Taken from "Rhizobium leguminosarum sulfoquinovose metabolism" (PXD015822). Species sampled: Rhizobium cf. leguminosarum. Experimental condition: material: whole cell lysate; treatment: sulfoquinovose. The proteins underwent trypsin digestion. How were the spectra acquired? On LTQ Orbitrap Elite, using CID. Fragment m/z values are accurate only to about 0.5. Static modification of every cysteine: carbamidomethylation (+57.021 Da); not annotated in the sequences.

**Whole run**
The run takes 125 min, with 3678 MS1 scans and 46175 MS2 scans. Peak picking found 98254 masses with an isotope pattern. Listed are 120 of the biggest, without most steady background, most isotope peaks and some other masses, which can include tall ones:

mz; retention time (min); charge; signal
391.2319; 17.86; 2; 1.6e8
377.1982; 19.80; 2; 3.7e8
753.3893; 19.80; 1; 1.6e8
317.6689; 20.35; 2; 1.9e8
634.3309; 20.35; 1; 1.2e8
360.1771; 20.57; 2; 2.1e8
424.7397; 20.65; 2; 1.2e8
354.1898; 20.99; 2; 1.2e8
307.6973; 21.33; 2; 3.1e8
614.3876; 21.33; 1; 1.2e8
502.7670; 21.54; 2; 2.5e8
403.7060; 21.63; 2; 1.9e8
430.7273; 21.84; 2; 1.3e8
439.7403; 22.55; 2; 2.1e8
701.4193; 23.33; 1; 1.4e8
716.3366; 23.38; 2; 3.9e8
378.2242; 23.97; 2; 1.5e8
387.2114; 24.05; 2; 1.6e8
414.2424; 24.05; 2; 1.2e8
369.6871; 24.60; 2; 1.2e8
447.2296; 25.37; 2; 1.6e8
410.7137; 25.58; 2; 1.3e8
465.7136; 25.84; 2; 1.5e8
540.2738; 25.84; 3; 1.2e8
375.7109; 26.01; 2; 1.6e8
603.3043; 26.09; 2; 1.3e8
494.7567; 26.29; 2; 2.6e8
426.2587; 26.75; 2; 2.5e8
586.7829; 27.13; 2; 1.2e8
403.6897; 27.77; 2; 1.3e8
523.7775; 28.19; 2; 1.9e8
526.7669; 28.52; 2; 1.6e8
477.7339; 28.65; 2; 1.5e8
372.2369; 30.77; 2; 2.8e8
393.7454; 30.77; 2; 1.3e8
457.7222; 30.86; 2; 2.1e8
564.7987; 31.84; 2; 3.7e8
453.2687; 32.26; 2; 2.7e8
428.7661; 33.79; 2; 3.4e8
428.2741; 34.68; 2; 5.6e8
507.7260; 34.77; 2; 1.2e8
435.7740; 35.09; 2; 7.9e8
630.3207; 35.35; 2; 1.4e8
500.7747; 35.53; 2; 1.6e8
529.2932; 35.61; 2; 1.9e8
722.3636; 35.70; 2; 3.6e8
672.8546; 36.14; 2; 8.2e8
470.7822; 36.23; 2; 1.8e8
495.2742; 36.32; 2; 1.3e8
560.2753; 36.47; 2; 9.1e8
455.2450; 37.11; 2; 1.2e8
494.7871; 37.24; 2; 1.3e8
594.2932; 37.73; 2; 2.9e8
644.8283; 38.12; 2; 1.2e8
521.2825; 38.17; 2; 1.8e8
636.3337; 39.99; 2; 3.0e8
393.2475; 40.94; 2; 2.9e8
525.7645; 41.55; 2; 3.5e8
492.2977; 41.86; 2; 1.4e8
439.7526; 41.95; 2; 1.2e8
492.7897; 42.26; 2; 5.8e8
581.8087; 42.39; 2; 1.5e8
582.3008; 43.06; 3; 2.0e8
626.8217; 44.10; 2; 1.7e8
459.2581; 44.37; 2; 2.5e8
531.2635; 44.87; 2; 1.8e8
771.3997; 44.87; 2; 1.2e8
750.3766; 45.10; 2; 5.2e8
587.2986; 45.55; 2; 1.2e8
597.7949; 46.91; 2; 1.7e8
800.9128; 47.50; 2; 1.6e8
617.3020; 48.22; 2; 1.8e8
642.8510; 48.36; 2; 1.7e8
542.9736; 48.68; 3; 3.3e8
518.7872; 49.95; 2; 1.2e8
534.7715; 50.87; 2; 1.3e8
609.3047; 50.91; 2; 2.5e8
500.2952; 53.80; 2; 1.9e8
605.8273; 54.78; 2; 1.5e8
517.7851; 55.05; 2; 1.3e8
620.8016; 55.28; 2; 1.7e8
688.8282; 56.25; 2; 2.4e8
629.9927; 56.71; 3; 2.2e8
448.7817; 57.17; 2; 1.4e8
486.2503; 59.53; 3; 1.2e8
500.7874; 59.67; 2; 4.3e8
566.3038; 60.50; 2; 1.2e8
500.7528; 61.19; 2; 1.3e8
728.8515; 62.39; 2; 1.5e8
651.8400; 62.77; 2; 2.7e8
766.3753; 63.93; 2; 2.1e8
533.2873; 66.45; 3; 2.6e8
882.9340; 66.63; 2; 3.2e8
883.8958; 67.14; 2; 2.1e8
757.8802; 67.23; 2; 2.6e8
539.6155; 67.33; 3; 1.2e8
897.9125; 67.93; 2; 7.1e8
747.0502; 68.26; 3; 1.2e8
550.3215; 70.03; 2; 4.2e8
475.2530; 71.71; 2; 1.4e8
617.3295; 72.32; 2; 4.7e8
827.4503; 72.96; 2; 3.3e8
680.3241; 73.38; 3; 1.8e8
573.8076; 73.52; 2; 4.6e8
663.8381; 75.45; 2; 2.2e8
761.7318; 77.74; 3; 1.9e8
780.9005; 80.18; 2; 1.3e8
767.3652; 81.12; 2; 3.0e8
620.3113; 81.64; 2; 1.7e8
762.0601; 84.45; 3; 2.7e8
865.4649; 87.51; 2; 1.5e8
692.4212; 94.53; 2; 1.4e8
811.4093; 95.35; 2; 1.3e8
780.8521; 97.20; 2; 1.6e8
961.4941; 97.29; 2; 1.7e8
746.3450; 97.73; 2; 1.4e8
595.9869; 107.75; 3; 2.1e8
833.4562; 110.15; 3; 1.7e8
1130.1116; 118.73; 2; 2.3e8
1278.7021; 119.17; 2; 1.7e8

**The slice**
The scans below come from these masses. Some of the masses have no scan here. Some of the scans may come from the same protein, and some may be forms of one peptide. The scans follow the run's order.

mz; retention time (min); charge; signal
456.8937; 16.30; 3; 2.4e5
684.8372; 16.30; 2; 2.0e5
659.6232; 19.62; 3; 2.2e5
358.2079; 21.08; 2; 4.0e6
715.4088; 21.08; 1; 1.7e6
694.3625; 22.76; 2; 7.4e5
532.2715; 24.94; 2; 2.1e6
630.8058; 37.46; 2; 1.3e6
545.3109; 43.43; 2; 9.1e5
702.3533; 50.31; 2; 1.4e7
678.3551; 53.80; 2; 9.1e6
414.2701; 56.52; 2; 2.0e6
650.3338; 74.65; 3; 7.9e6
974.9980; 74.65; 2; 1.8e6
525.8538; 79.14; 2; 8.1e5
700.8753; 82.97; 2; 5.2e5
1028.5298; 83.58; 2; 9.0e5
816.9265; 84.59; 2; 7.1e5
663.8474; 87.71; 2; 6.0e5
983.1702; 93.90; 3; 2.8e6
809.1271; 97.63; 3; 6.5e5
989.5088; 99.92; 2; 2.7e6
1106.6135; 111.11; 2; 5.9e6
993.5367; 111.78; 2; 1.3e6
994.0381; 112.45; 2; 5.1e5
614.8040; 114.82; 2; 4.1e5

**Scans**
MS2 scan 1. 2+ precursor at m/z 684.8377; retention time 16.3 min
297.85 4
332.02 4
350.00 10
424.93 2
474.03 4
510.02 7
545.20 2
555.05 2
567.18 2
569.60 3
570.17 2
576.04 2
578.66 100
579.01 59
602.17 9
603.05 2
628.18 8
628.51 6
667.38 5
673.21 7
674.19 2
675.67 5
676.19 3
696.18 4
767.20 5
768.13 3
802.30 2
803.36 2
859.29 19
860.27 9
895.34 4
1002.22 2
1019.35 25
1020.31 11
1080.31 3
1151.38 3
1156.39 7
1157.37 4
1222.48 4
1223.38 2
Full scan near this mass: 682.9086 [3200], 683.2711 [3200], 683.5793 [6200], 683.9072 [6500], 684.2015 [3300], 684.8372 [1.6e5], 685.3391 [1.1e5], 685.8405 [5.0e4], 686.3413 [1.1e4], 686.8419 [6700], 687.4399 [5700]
Fragment annotation: {"474.03": "y5", "545.20": "y6", "602.17": "y7", "673.21": "y8", "802.30": "y9", "859.29": "y10", "1019.35": "y11", "1156.39": "y12", "578.66": "y12²⁺", "628.18": "y13²⁺", "350.00": "b3", "567.18": "b5", "696.18": "b6", "767.20": "b7", "895.34": "b9", "1080.31": "b11", "1151.38": "b12", "1222.48": "b13", "569.60": "y12-H2O²⁺", "332.02": "b3-H2O", "675.67": "precursor-H2O²⁺", "603.05": "y7 13C", "674.19": "y8 13C", "768.13": "b7 13C", "860.27": "y10 13C", "1020.31": "y11 13C", "1157.37": "y12 13C", "1223.38": "b13 13C"}
Proposed peptides:
- IVHCGEAGAGQAAK: 99%

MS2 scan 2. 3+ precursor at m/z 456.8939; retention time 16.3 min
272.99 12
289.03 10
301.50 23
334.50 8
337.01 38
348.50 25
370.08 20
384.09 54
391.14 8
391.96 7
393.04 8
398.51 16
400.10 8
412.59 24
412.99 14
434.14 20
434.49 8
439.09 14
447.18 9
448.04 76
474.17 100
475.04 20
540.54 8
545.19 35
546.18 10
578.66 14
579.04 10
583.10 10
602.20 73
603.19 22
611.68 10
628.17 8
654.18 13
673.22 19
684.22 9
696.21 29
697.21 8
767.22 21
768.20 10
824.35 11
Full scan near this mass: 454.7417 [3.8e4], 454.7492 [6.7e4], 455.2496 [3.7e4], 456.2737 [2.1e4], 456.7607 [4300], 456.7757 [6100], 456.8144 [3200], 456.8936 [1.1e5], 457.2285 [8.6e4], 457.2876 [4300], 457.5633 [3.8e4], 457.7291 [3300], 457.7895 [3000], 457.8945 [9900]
Same neutral mass as scan 1, in a different charge state and at about the same time. Shared peaks include that scan's b6, b7, y5, y6, y7, y8, y12²⁺ and y13²⁺.
Fragment annotation: {"289.03": "y3", "474.17": "y5", "545.19": "y6", "602.20": "y7", "301.50": "y7²⁺", "673.22": "y8", "337.01": "y8²⁺", "578.66": "y12²⁺", "628.17": "y13²⁺", "696.21": "b6", "348.50": "b6²⁺", "767.22": "b7", "384.09": "b7²⁺", "824.35": "b8", "412.59": "b8²⁺", "448.04": "b9²⁺", "540.54": "b11²⁺", "611.68": "b13²⁺", "400.10": "y4-NH3", "439.09": "b9-H2O²⁺", "475.04": "y5 13C", "546.18": "y6 13C", "603.19": "y7 13C", "697.21": "b6 13C", "768.20": "b7 13C"}
Proposed peptides:
- IVHCGEAGAGQAAK: 99%

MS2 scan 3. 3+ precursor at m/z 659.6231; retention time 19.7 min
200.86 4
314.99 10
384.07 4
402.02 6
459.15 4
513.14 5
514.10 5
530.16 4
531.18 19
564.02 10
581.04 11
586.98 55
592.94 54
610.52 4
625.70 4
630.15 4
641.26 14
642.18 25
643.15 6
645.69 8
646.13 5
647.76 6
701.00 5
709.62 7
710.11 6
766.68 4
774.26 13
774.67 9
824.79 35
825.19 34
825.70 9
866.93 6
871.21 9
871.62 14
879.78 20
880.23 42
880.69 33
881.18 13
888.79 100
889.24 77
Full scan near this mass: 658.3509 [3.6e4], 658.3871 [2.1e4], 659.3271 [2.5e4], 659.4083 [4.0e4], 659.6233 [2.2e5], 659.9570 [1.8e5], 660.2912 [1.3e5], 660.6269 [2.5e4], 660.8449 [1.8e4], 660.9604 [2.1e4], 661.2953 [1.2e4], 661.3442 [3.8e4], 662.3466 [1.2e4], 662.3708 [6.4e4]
Fragment annotation: {"564.02": "y10²⁺", "645.69": "y11²⁺", "710.11": "y12²⁺", "774.26": "y13²⁺", "824.79": "y14²⁺", "888.79": "y15²⁺", "592.94": "y15³⁺", "866.93": "b15²⁺", "879.78": "y15-H2O²⁺"}
Proposed peptides:
- TVQTEQYSDHSANRDPE: 99%

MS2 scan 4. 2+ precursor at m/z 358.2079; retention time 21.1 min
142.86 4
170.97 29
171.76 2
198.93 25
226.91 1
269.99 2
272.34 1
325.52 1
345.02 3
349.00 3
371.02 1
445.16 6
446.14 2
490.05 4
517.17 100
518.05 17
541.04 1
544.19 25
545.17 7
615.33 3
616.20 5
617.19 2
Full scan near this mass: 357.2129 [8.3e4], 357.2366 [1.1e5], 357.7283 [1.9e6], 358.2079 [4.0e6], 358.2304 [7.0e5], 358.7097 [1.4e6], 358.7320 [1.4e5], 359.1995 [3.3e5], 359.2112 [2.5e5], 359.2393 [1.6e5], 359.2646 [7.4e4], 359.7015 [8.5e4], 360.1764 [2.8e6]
Fragment annotation: {"345.02": "y3", "517.17": "y5", "616.20": "y6", "198.93": "b2", "371.02": "b4", "269.99": "y2-H2O", "170.97": "a2", "349.00": "precursor-H2O²⁺", "518.05": "y5 13C", "617.19": "y6 13C"}
Proposed peptides:
- VVGDGIR: 90%

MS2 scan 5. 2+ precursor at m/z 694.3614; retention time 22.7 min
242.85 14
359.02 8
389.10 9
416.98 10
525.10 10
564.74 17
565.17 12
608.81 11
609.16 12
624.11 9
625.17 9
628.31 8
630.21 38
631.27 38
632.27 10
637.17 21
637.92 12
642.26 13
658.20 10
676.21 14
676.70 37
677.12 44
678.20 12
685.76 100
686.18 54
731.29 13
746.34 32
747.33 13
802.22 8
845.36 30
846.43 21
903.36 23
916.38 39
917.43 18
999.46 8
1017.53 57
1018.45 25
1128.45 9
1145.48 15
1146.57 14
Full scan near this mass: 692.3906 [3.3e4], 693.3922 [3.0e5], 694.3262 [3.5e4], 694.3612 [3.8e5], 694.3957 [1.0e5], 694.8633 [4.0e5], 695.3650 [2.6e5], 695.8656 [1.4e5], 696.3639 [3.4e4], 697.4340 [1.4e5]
Fragment annotation: {"389.10": "y3", "631.27": "y5", "746.34": "y6", "845.36": "y7", "916.38": "y8", "1017.53": "y9", "1145.48": "y10", "608.81": "y11²⁺", "637.17": "y12²⁺", "642.26": "b7", "1128.45": "y10-NH3", "525.10": "b6-H2O", "999.46": "b10 or y9-H2O", "686.18": "precursor-NH3²⁺", "632.27": "y5 13C", "747.33": "y6 13C", "846.43": "y7 13C", "917.43": "y8 13C", "1018.45": "y9 13C", "1146.57": "y10 13C"}
Proposed peptides:
- NGAQTAVDEINKK: 99%

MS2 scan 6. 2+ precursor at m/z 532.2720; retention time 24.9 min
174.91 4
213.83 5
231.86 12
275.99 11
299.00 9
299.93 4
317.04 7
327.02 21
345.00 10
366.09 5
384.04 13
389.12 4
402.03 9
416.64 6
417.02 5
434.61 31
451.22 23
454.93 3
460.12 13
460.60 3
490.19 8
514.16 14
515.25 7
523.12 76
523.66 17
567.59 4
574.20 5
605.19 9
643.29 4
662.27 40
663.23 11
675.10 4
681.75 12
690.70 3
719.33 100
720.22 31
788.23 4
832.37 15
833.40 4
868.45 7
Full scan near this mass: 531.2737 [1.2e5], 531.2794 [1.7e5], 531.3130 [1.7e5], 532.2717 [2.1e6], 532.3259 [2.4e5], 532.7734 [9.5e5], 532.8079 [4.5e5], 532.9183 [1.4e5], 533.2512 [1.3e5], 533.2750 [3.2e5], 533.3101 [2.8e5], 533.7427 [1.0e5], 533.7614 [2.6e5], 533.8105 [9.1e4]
Fragment annotation: {"174.91": "y1", "275.99": "y2", "389.12": "y3", "490.19": "y4", "605.19": "y5", "662.27": "y6", "719.33": "y7", "832.37": "y8", "416.64": "y8²⁺", "460.12": "y9²⁺", "231.86": "b3", "345.00": "b4", "402.03": "b5", "574.20": "b7", "675.10": "b8", "788.23": "b9", "451.22": "y9-H2O²⁺", "213.83": "b3-H2O", "327.02": "b4-H2O", "384.04": "b5-H2O", "317.04": "a4", "523.12": "precursor-H2O²⁺", "663.23": "y6 13C", "720.22": "y7 13C", "833.40": "y8 13C"}
Proposed peptides:
- SGSLGGDTITR: 99%

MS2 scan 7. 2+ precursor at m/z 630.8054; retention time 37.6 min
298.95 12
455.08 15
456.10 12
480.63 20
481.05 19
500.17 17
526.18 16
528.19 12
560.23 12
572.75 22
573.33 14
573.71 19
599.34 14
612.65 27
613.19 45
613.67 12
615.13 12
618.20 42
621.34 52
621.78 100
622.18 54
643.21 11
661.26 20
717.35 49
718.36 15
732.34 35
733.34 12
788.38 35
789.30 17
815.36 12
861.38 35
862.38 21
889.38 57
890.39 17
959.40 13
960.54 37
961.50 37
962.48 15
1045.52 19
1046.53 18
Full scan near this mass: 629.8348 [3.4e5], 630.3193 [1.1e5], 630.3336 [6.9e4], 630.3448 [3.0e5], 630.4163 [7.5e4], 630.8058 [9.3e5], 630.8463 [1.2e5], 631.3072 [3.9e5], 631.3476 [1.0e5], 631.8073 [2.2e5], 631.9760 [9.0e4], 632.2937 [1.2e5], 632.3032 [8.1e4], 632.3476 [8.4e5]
Fragment annotation: {"618.20": "y5", "717.35": "y6", "788.38": "y7", "889.38": "y8", "573.33": "y11²⁺", "643.21": "b7", "455.08": "b5-H2O", "526.18": "b6-H2O", "621.78": "precursor-H2O²⁺", "718.36": "y6 13C", "789.30": "y7 13C", "890.39": "y8 13C"}
Proposed peptides:
- N(deam)GAQTAVDEINK: 80%

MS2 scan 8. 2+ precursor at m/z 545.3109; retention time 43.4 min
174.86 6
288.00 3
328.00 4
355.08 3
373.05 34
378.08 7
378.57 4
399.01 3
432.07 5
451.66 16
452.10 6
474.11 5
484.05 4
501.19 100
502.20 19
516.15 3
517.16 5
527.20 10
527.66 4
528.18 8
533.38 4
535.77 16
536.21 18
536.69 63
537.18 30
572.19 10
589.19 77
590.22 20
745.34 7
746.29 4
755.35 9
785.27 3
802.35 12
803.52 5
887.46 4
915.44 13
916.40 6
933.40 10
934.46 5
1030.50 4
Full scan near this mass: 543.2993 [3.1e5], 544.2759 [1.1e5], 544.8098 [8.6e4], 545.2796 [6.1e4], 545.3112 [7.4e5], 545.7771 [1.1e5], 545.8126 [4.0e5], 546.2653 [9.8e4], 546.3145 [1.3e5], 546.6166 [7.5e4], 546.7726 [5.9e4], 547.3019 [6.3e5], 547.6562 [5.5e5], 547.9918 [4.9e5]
Fragment annotation: {"288.00": "y2", "501.19": "y5", "933.40": "y9", "474.11": "b4", "589.19": "b5", "745.34": "b7", "373.05": "b7²⁺", "802.35": "b8", "915.44": "b9", "328.00": "y3-NH3", "572.19": "b5-NH3", "785.27": "b8-NH3", "887.46": "a9", "536.69": "precursor-H2O²⁺", "537.18": "precursor-NH3²⁺", "502.20": "y5 13C", "590.22": "b5 13C", "746.29": "b7 13C", "803.52": "b8 13C", "934.46": "y9 13C"}
Proposed peptides:
- RGFIDGVGIR: 99%

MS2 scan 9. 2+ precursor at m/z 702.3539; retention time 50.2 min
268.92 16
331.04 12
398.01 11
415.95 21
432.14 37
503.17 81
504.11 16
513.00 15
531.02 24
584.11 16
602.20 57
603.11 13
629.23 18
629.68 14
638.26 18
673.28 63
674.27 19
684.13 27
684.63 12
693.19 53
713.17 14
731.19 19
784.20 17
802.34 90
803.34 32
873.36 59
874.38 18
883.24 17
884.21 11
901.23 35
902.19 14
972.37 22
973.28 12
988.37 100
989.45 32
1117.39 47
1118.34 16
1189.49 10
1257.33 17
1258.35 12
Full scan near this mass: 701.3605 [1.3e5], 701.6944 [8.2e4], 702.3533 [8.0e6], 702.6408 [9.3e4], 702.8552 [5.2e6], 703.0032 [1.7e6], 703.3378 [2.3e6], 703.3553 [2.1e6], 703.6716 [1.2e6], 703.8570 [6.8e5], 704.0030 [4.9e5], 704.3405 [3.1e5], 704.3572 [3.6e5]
Fragment annotation: {"331.04": "y3", "432.14": "y4", "503.17": "y5", "673.28": "y7", "802.34": "y8", "873.36": "y9", "988.37": "y10", "1117.39": "y11", "638.26": "y13²⁺", "415.95": "b5", "531.02": "b6", "731.19": "b8", "901.23": "b10", "972.37": "b11", "1257.33": "b14", "268.92": "b4-H2O", "398.01": "b5-H2O", "513.00": "b6-H2O", "584.11": "b7-H2O", "713.17": "b8-H2O", "784.20": "b9-H2O", "883.24": "b10-H2O", "602.20": "y6 or b7", "693.19": "precursor-H2O²⁺", "504.11": "y5 13C", "674.27": "y7 13C", "803.34": "y8 13C", "874.38": "y9 13C", "884.21": "b10-H2O 13C", "902.19": "b10 13C", "973.28": "b11 13C", "989.45": "y10 13C", "1118.34": "y11 13C", "1258.35": "b14 13C"}
Proposed peptides:
- AGSAEDAEAVATALK: 99%

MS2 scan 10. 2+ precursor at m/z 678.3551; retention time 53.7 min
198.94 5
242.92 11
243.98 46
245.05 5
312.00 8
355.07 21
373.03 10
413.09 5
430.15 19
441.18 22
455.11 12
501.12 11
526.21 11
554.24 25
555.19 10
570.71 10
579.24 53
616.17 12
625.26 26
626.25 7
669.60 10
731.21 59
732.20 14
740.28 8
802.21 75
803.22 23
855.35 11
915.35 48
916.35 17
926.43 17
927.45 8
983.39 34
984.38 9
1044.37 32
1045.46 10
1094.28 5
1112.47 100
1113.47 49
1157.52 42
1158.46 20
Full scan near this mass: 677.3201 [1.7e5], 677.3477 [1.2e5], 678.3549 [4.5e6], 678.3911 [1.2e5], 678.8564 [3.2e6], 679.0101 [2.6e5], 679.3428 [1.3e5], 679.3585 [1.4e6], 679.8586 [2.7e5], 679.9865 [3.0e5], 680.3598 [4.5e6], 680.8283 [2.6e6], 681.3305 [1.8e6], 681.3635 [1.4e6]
Fragment annotation: {"243.98": "y2", "373.03": "y3", "430.15": "y4", "501.12": "y5", "616.17": "y6", "731.21": "y7", "802.21": "y8", "915.35": "y9", "1044.37": "y10", "1157.52": "y11", "579.24": "y11²⁺", "198.94": "b2", "312.00": "b3", "441.18": "b4", "554.24": "b5", "625.26": "b6", "740.28": "b7", "855.35": "b8", "926.43": "b9", "983.39": "b10", "1112.47": "b11", "355.07": "y3-H2O", "526.21": "a5", "555.19": "b5 13C", "626.25": "b6 13C", "732.20": "y7 13C", "803.22": "y8 13C", "916.35": "y9 13C", "927.45": "b9 13C", "984.38": "b10 13C", "1045.46": "y10 13C", "1113.47": "b11 13C", "1158.46": "y11 13C"}
Proposed peptides:
- VVLELADDAGEPK: 99%

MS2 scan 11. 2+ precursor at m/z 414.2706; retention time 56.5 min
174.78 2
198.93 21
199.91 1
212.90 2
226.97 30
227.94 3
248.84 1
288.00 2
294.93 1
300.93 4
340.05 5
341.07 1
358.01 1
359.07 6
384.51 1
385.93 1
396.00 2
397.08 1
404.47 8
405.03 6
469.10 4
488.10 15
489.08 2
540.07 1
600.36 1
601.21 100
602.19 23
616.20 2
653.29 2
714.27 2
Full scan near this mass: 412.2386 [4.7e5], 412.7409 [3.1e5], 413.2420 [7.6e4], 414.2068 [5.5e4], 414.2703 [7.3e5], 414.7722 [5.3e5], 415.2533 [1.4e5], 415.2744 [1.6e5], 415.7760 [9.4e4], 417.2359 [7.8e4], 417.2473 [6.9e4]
Fragment annotation: {"288.00": "y2", "359.07": "y3", "488.10": "y4", "601.21": "y5", "300.93": "y5²⁺", "714.27": "y6", "226.97": "b2", "340.05": "b3", "469.10": "b4", "198.93": "a2", "405.03": "precursor-H2O²⁺", "489.08": "y4 13C", "602.19": "y5 13C"}
Proposed peptides:
- LLLEAIR: 90%

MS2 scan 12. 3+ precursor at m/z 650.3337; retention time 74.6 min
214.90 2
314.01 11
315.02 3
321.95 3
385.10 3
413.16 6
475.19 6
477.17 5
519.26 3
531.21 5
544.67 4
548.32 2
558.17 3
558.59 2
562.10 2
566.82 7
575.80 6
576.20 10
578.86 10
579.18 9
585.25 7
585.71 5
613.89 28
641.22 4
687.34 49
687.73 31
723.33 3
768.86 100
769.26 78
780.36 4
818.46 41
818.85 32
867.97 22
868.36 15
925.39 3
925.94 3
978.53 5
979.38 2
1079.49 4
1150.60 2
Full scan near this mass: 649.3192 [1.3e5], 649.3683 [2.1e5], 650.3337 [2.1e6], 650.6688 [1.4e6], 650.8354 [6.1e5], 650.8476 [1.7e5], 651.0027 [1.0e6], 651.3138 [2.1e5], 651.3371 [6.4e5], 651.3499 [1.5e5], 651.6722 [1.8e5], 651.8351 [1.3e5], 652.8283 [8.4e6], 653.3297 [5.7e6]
Fragment annotation: {"475.19": "y9²⁺", "585.25": "y11²⁺", "613.89": "y12²⁺", "687.34": "y13²⁺", "768.86": "y14²⁺", "818.46": "y15²⁺", "867.97": "y16²⁺", "578.86": "y16³⁺", "925.39": "y17²⁺", "214.90": "b2", "314.01": "b3", "413.16": "b4", "576.20": "b5", "723.33": "b6", "780.36": "b7", "558.17": "b5-H2O"}
Proposed peptides:
- VDVVYFGGYHPEGGLLAR: 90%

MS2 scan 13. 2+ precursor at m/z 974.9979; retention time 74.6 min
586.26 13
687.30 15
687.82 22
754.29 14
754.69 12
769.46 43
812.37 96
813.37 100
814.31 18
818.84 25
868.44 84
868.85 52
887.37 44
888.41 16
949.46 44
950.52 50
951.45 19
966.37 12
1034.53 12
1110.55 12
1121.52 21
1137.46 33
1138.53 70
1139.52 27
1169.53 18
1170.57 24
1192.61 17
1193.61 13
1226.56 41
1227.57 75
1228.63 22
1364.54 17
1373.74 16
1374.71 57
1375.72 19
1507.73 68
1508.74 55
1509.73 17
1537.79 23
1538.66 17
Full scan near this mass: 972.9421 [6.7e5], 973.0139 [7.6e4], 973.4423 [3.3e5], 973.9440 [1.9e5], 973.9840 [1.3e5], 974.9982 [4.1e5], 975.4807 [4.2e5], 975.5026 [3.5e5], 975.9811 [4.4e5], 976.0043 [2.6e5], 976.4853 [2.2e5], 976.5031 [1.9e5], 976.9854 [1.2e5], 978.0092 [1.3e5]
Same neutral mass as scan 12, at another charge and at about the same time. The peaks in common include scan 12's y13²⁺, y15²⁺ and y16²⁺.
Fragment annotation: {"586.26": "y6", "812.37": "y8", "949.46": "y9", "1169.53": "y11", "1226.56": "y12", "1373.74": "y13", "687.82": "y13²⁺", "818.84": "y15²⁺", "868.44": "y16²⁺", "1137.46": "b10"}
Proposed peptides:
- VDVVYFGGYHPEGGLLAR: 99%

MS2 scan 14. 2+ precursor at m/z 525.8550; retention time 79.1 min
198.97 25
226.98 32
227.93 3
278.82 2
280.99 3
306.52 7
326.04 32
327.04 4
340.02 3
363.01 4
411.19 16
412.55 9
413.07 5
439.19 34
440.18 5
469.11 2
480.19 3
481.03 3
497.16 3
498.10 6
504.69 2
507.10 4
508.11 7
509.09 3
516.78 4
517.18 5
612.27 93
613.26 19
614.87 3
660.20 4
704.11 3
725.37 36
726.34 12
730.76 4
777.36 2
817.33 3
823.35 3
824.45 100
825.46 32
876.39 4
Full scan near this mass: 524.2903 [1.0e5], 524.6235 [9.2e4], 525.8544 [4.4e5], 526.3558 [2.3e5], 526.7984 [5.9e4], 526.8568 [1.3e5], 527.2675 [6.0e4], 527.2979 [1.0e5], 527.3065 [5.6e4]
Fragment annotation: {"612.27": "y5", "725.37": "y6", "824.45": "y7", "412.55": "y7²⁺", "226.98": "b2", "326.04": "b3", "439.19": "b4", "777.36": "b7", "876.39": "b8", "497.16": "y4-H2O", "498.10": "y4-NH3", "198.97": "a2", "411.19": "a4", "516.78": "precursor-H2O²⁺", "440.18": "b4 13C", "613.26": "y5 13C", "726.34": "y6 13C", "825.46": "y7 13C"}
Proposed peptides:
- LIVLPQLVR: 90%

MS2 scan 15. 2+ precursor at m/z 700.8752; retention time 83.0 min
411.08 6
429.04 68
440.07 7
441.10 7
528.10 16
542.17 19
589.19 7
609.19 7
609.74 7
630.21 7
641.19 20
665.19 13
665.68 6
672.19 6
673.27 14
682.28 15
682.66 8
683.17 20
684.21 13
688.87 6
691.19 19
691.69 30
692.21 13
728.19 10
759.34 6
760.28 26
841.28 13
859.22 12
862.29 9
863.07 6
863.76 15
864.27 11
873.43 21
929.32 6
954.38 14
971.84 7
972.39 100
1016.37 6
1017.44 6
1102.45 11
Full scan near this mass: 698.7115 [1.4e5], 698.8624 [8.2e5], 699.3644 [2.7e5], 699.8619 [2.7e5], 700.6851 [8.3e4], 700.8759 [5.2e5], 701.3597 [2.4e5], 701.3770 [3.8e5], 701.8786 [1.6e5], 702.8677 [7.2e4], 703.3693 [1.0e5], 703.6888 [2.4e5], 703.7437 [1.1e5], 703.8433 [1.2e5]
Fragment annotation: {"542.17": "y5", "673.27": "y6", "760.28": "y7", "873.43": "y8", "972.39": "y9", "528.10": "b5", "641.19": "b6", "728.19": "b7", "859.22": "b8", "841.28": "b8-H2O", "429.04": "b4 or y4", "954.38": "b9-H2O or y9-H2O", "691.69": "precursor-H2O²⁺"}
Proposed peptides:
- DAEIVISMLPQGK: 99%

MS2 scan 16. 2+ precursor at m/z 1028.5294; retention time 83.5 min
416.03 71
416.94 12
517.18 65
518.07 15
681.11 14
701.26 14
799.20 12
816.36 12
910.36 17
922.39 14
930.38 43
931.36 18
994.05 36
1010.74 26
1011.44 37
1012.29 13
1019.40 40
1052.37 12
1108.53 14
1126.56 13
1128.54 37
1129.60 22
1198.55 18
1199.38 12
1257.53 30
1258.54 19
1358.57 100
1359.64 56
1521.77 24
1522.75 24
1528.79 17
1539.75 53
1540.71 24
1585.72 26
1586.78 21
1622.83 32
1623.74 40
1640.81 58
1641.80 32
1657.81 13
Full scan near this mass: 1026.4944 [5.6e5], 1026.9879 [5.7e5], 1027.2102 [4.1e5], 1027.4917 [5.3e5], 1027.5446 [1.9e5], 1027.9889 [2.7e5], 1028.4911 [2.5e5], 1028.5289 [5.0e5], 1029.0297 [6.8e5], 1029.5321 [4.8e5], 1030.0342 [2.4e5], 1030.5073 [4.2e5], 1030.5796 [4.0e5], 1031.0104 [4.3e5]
Fragment annotation: {"416.03": "y4", "517.18": "y5", "701.26": "y7", "816.36": "y8", "930.38": "y9", "1128.54": "y11", "1257.53": "y12", "1358.57": "y13", "1528.79": "y15", "1585.72": "y16", "1126.56": "b12", "1539.75": "b16", "1640.81": "b17", "910.36": "b10-H2O", "1108.53": "b12-H2O", "1521.77": "b16-H2O", "1522.75": "b16-NH3", "1622.83": "b17-H2O", "1623.74": "b17-NH3", "799.20": "b9 or y8-NH3", "1019.40": "precursor-H2O²⁺", "416.94": "y4 13C", "518.07": "y5 13C", "931.36": "y9 13C", "1129.60": "y11 13C", "1258.54": "y12 13C", "1359.64": "y13 13C", "1540.71": "b16 13C", "1586.78": "y16 13C", "1641.80": "b17 13C"}
Proposed peptides:
- ATLNAGGITEVVNDAITPGDK: 99%

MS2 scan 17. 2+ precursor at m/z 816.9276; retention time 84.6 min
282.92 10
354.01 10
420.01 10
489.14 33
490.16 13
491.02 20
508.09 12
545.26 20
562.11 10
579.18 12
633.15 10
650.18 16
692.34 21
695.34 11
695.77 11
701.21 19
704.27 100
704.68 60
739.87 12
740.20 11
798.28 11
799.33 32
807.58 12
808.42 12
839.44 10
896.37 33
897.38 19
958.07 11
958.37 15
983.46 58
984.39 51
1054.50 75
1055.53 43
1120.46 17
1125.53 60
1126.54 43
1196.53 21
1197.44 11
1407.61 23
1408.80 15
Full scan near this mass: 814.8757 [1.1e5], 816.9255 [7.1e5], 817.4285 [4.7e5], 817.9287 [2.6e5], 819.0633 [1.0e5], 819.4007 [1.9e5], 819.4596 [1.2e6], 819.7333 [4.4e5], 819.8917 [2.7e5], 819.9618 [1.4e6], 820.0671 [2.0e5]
Fragment annotation: {"545.26": "y5", "692.34": "y6", "839.44": "y7", "896.37": "y8", "983.46": "y9", "1054.50": "y10", "1125.53": "y11", "1196.53": "y12", "1407.61": "y14", "704.27": "y14²⁺", "739.87": "y15²⁺", "508.09": "b6", "579.18": "b7", "650.18": "b8", "695.34": "y14-H2O²⁺", "420.01": "b5-NH3", "491.02": "b6-NH3", "562.11": "b7-NH3", "633.15": "b8-NH3", "897.38": "y8 13C", "1055.53": "y10 13C", "1126.54": "y11 13C", "1197.44": "y12 13C", "1408.80": "y14 13C"}
Proposed peptides:
- PGAPNAAASGFFSGILR: 99%

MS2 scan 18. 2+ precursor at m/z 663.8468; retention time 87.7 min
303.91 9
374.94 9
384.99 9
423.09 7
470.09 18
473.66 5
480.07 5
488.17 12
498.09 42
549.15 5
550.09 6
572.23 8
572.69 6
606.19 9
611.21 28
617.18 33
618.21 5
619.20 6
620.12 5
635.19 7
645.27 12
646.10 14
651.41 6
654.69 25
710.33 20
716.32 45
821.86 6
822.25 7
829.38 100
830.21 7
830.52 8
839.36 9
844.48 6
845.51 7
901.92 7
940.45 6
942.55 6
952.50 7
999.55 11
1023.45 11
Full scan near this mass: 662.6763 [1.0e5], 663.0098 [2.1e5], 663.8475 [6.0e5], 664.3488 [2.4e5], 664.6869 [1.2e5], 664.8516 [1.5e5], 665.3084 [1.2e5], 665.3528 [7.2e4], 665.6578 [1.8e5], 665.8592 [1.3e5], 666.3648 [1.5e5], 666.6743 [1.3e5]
Fragment annotation: {"303.91": "y2", "374.94": "y3", "488.17": "y4", "617.18": "y5", "716.32": "y6", "829.38": "y7", "942.55": "y8", "999.55": "y9", "606.19": "y11²⁺", "384.99": "b4", "498.09": "b5", "611.21": "b6", "710.33": "b7", "839.36": "b8", "952.50": "b9", "1023.45": "b10", "480.07": "b5-H2O", "822.25": "b8-NH3", "470.09": "a5", "654.69": "precursor-H2O²⁺", "618.21": "y5 13C", "830.21": "y7 13C"}
Proposed peptides:
- DPDGIIVELAER: 99%

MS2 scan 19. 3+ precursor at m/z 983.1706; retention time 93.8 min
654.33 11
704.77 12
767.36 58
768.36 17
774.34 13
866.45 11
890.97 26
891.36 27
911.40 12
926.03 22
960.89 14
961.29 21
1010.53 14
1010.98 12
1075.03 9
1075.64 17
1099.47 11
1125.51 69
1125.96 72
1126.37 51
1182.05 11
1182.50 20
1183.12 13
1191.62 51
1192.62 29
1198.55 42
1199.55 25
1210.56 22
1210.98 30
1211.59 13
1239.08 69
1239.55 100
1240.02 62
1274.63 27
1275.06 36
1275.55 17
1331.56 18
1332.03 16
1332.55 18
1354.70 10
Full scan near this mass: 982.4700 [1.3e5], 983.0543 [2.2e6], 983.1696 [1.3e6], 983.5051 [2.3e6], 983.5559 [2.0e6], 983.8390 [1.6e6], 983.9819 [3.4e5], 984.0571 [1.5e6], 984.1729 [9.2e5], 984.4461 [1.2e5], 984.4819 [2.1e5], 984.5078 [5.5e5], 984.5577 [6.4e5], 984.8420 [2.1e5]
Fragment annotation: {"1210.56": "y11", "654.33": "y12²⁺", "961.29": "y18²⁺", "1075.03": "y20²⁺", "1125.96": "y21²⁺", "1182.50": "y22²⁺", "1210.98": "y23²⁺", "1239.55": "y24²⁺", "1275.06": "y25²⁺", "1331.56": "y26²⁺", "926.03": "y27³⁺", "704.77": "y13²⁺ or b15-H2O²⁺", "911.40": "y17²⁺ or b10-NH3"}
Proposed peptides:
- ATLNAGGITEVVNDAITPGDKDFSALTTR: 90%

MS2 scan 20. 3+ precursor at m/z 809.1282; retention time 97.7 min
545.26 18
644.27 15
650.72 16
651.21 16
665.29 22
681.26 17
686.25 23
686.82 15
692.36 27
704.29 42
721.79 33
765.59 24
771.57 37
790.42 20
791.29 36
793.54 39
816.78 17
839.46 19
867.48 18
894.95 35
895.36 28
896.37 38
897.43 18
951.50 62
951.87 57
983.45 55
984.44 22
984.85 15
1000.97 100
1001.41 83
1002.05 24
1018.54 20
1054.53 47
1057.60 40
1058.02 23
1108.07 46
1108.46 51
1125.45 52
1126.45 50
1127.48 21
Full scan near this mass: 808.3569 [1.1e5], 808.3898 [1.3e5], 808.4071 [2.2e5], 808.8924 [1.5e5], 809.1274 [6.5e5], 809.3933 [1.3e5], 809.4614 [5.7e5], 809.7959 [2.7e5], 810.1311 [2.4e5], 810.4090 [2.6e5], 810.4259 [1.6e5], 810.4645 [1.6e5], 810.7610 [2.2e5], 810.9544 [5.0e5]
Compared with scan 17, the neutral mass is about 792.52 Da heavier. Shared peaks include that scan's y5, y6, y7, y8, y9, y10, y11 and y14²⁺.
Fragment annotation: {"545.26": "y5", "692.36": "y6", "839.46": "y7", "896.37": "y8", "983.45": "y9", "1054.53": "y10", "1125.45": "y11", "704.29": "y14²⁺", "816.78": "y17²⁺", "894.95": "y18²⁺", "951.50": "y19²⁺", "1000.97": "y20²⁺", "1057.60": "y21²⁺", "1108.07": "y22²⁺", "771.57": "y23³⁺", "793.54": "b7", "1018.54": "b10", "650.72": "b13²⁺", "686.25": "b14²⁺", "721.79": "b15²⁺", "765.59": "b16²⁺", "867.48": "b18²⁺", "984.85": "b20²⁺", "897.43": "y8 13C"}
Proposed peptides:
- LPTIVIRPGAPNAAASGFFSGILR: 99%

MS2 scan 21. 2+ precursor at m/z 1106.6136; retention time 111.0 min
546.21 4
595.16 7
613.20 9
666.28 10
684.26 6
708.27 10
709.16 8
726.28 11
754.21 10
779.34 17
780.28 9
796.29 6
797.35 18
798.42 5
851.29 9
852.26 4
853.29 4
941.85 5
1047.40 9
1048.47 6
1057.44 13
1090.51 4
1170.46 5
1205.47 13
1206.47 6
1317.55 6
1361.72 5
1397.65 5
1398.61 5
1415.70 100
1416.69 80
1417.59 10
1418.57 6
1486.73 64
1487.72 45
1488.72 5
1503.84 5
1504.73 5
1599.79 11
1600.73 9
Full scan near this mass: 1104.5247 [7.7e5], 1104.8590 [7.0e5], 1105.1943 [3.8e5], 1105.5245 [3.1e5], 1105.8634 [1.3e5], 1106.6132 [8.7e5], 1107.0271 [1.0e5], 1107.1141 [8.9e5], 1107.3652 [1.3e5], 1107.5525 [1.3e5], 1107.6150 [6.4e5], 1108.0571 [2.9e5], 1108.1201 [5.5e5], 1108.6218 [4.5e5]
Fragment annotation: {"546.21": "y5", "780.28": "y7", "851.29": "y8", "1047.40": "y10", "1205.47": "y12", "1415.70": "y14", "1486.73": "y15", "1599.79": "y16", "941.85": "y19²⁺", "613.20": "b6", "726.28": "b7", "797.35": "b8", "1361.72": "b14", "1503.84": "b16", "1397.65": "y14-H2O", "595.16": "b6-H2O", "708.27": "b7-H2O", "779.34": "b8-H2O", "1090.51": "b11-H2O", "798.42": "b8 13C", "852.26": "y8 13C", "1048.47": "y10 13C", "1206.47": "y12 13C", "1416.69": "y14 13C", "1487.72": "y15 13C", "1504.73": "b16 13C", "1600.73": "y16 13C"}
Proposed peptides:
- DITIGLIAPLTGPVAAYGDQVK: 90%

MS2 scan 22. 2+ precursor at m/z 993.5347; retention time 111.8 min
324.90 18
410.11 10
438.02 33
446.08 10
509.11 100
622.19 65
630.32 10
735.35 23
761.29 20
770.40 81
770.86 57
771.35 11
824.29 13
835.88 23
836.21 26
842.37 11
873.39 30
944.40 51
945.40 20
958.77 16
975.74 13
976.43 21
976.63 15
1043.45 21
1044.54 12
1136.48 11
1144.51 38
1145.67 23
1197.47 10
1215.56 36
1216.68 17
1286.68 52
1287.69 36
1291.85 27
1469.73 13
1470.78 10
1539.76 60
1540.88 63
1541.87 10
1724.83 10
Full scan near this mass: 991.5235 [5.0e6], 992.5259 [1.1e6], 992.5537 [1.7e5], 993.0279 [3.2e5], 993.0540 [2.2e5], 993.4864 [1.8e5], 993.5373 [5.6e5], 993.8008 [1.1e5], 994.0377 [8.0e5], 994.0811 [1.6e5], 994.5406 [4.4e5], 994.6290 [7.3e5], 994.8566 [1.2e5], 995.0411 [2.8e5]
Fragment annotation: {"446.08": "y4", "630.32": "y6", "873.39": "y8", "944.40": "y9", "1043.45": "y10", "1144.51": "y11", "1215.56": "y12", "1286.68": "y13", "1539.76": "y16", "770.40": "y16²⁺", "836.21": "y17²⁺", "771.35": "b8", "842.37": "b9", "1469.73": "b15", "1540.88": "b16", "1724.83": "b18", "761.29": "y16-H2O²⁺", "824.29": "b9-H2O", "945.40": "y9 13C", "1044.54": "y10 13C", "1145.67": "y11 13C", "1216.68": "y12 13C", "1287.69": "y13 13C", "1470.78": "b15 13C", "1541.87": "b16 13C"}
Proposed peptides:
- TLTMPGVAATVADQIAALSR: 99%

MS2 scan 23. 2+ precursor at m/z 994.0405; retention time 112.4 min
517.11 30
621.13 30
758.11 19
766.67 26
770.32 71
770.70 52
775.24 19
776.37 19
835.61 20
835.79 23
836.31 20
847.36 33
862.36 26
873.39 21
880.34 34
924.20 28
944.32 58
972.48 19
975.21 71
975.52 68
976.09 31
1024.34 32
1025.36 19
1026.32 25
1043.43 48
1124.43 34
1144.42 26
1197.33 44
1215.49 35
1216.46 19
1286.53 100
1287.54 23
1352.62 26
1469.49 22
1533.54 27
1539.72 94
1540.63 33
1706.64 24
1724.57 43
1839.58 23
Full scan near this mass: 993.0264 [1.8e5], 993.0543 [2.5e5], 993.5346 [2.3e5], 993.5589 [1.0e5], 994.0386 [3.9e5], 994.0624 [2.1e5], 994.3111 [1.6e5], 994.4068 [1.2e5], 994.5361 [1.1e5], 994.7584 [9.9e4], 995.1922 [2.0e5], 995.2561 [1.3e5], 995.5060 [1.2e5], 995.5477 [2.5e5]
Fragment annotation: {"517.11": "y5", "758.11": "y7", "873.39": "y8", "944.32": "y9", "1043.43": "y10", "1144.42": "y11", "1215.49": "y12", "1286.53": "y13", "1539.72": "y16", "770.32": "y16²⁺", "835.79": "y17²⁺", "1469.49": "b15", "1026.32": "y10-NH3", "1024.34": "b11-H2O", "1706.64": "b18-H2O", "1216.46": "y12 13C", "1287.54": "y13 13C"}
Proposed peptides:
- TLTMPGVAATVADQIAALSR isolated at M+1: 99%

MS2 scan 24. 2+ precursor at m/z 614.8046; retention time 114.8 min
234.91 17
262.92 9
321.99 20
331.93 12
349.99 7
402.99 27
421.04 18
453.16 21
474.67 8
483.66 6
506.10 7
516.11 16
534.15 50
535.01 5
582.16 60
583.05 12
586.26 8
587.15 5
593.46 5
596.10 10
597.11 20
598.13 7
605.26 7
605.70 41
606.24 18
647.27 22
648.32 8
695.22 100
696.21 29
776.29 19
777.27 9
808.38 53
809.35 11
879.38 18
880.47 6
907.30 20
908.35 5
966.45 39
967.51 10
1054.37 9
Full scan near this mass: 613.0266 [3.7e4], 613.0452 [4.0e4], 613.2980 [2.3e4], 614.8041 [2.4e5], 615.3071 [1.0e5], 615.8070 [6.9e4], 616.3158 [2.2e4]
Fragment annotation: {"453.16": "y3", "582.16": "y4", "695.22": "y5", "808.38": "y6", "879.38": "y7", "966.45": "y8", "483.66": "y8²⁺", "262.92": "b2", "349.99": "b3", "421.04": "b4", "534.15": "b5", "647.27": "b6", "776.29": "b7", "907.30": "b8", "1054.37": "b9", "474.67": "y8-H2O²⁺", "331.93": "b3-H2O", "402.99": "b4-H2O", "516.11": "b5-H2O", "234.91": "a2", "506.10": "a5", "321.99": "a3 or y2", "605.70": "precursor-H2O²⁺", "535.01": "b5 13C", "583.05": "y4 13C", "648.32": "b6 13C", "696.21": "y5 13C", "777.27": "b7 13C", "809.35": "y6 13C", "880.47": "y7 13C", "908.35": "b8 13C", "967.51": "y8 13C"}
Proposed peptides:
- DFSAIIEMFR: 99%

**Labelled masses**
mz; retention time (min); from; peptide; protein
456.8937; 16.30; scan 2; IVHCGEAGAGQAAK; mmsB
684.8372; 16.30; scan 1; IVHCGEAGAGQAAK; mmsB
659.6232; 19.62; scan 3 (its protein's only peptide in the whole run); TVQTEQYSDHSANRDPE; Uncharacterized protein (A0A7Y2W439) (rests on one peptide)
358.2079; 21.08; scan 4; VVGDGIR; Branched-chain amino acid ABC transporter substrate-binding protein (A0A444HWT3)
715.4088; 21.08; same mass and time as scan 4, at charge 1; VVGDGIR; Branched-chain amino acid ABC transporter substrate-binding protein (A0A444HWT3)
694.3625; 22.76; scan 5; NGAQTAVDEINKK; Branched-chain amino acid ABC transporter substrate-binding protein (A0A444HWT3)
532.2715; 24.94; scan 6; SGSLGGDTITR; SDR family oxidoreductase (A0A7Y2R4Y9)
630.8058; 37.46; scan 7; N(deam)GAQTAVDEINK (uncertain); Branched-chain amino acid ABC transporter substrate-binding protein (A0A444HWT3), if the peptide is right
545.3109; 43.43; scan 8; RGFIDGVGIR; SDR family oxidoreductase (A0A7Y2R4Y9)
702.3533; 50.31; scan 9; AGSAEDAEAVATALK; Branched-chain amino acid ABC transporter substrate-binding protein (A0A444HWT3)
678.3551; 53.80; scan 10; VVLELADDAGEPK; Branched-chain amino acid ABC transporter substrate-binding protein (A0A444HWT3)
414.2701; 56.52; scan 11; LLLEAIR; a variant or close relative of SDR family oxidoreductase (A0A7Y2R4Y9)
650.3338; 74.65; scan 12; VDVVYFGGYHPEGGLLAR; Branched-chain amino acid ABC transporter substrate-binding protein (A0A444HWT3)
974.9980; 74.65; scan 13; VDVVYFGGYHPEGGLLAR; Branched-chain amino acid ABC transporter substrate-binding protein (A0A444HWT3)
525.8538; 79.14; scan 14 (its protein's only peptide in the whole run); LIVLPQLVR; ABC transporter permease (A0A154IK51) (rests on one peptide)
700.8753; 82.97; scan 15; DAEIVISMLPQGK; mmsB
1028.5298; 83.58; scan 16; ATLNAGGITEVVNDAITPGDK; Branched-chain amino acid ABC transporter substrate-binding protein (A0A444HWT3)
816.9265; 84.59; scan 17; PGAPNAAASGFFSGILR; SDR family oxidoreductase (A0A7Y2R4Y9)
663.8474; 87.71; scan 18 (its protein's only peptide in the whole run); DPDGIIVELAER; Lactoylglutathione lyase (A0A154IKC8) (rests on one peptide)
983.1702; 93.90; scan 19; ATLNAGGITEVVNDAITPGDKDFSALTTR; Branched-chain amino acid ABC transporter substrate-binding protein (A0A444HWT3)
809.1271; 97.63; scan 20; LPTIVIRPGAPNAAASGFFSGILR; SDR family oxidoreductase (A0A7Y2R4Y9)
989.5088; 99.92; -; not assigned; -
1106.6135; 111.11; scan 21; DITIGLIAPLTGPVAAYGDQVK; Branched-chain amino acid ABC transporter substrate-binding protein (A0A444HWT3)
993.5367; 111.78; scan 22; TLTMPGVAATVADQIAALSR; SDR family oxidoreductase (A0A7Y2R4Y9)
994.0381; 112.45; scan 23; TLTMPGVAATVADQIAALSR isolated at M+1; SDR family oxidoreductase (A0A7Y2R4Y9)
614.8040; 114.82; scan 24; DFSAIIEMFR; mmsB

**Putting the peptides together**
- Scans 1, 2, 15 and 24: 3 peptides of 3-hydroxyisobutyrate dehydrogenase (mmsB, A0A7Y2W3V8, Rhizobium laguerreae). These scans cover residues 57-69, 155-168 and 281-290 of its 293 residues.
- Scans 4, 5, 9, 10, 12, 13, 16, 19 and 21: 8 peptides of Branched-chain amino acid ABC transporter substrate-binding protein (EHI47_19120, A0A444HWT3, Rhizobium leguminosarum). These scans cover residues 23-57, 65-77, 86-92, 181-209, 215-232 and 314-328 of its 367 residues. Scan 7 may belong here too.
- Scans 6, 8, 11, 17, 20, 22 and 23: 6 peptides of SDR family oxidoreductase (HLI17_14170, A0A7Y2R4Y9, Rhizobium laguerreae) or of its close relatives.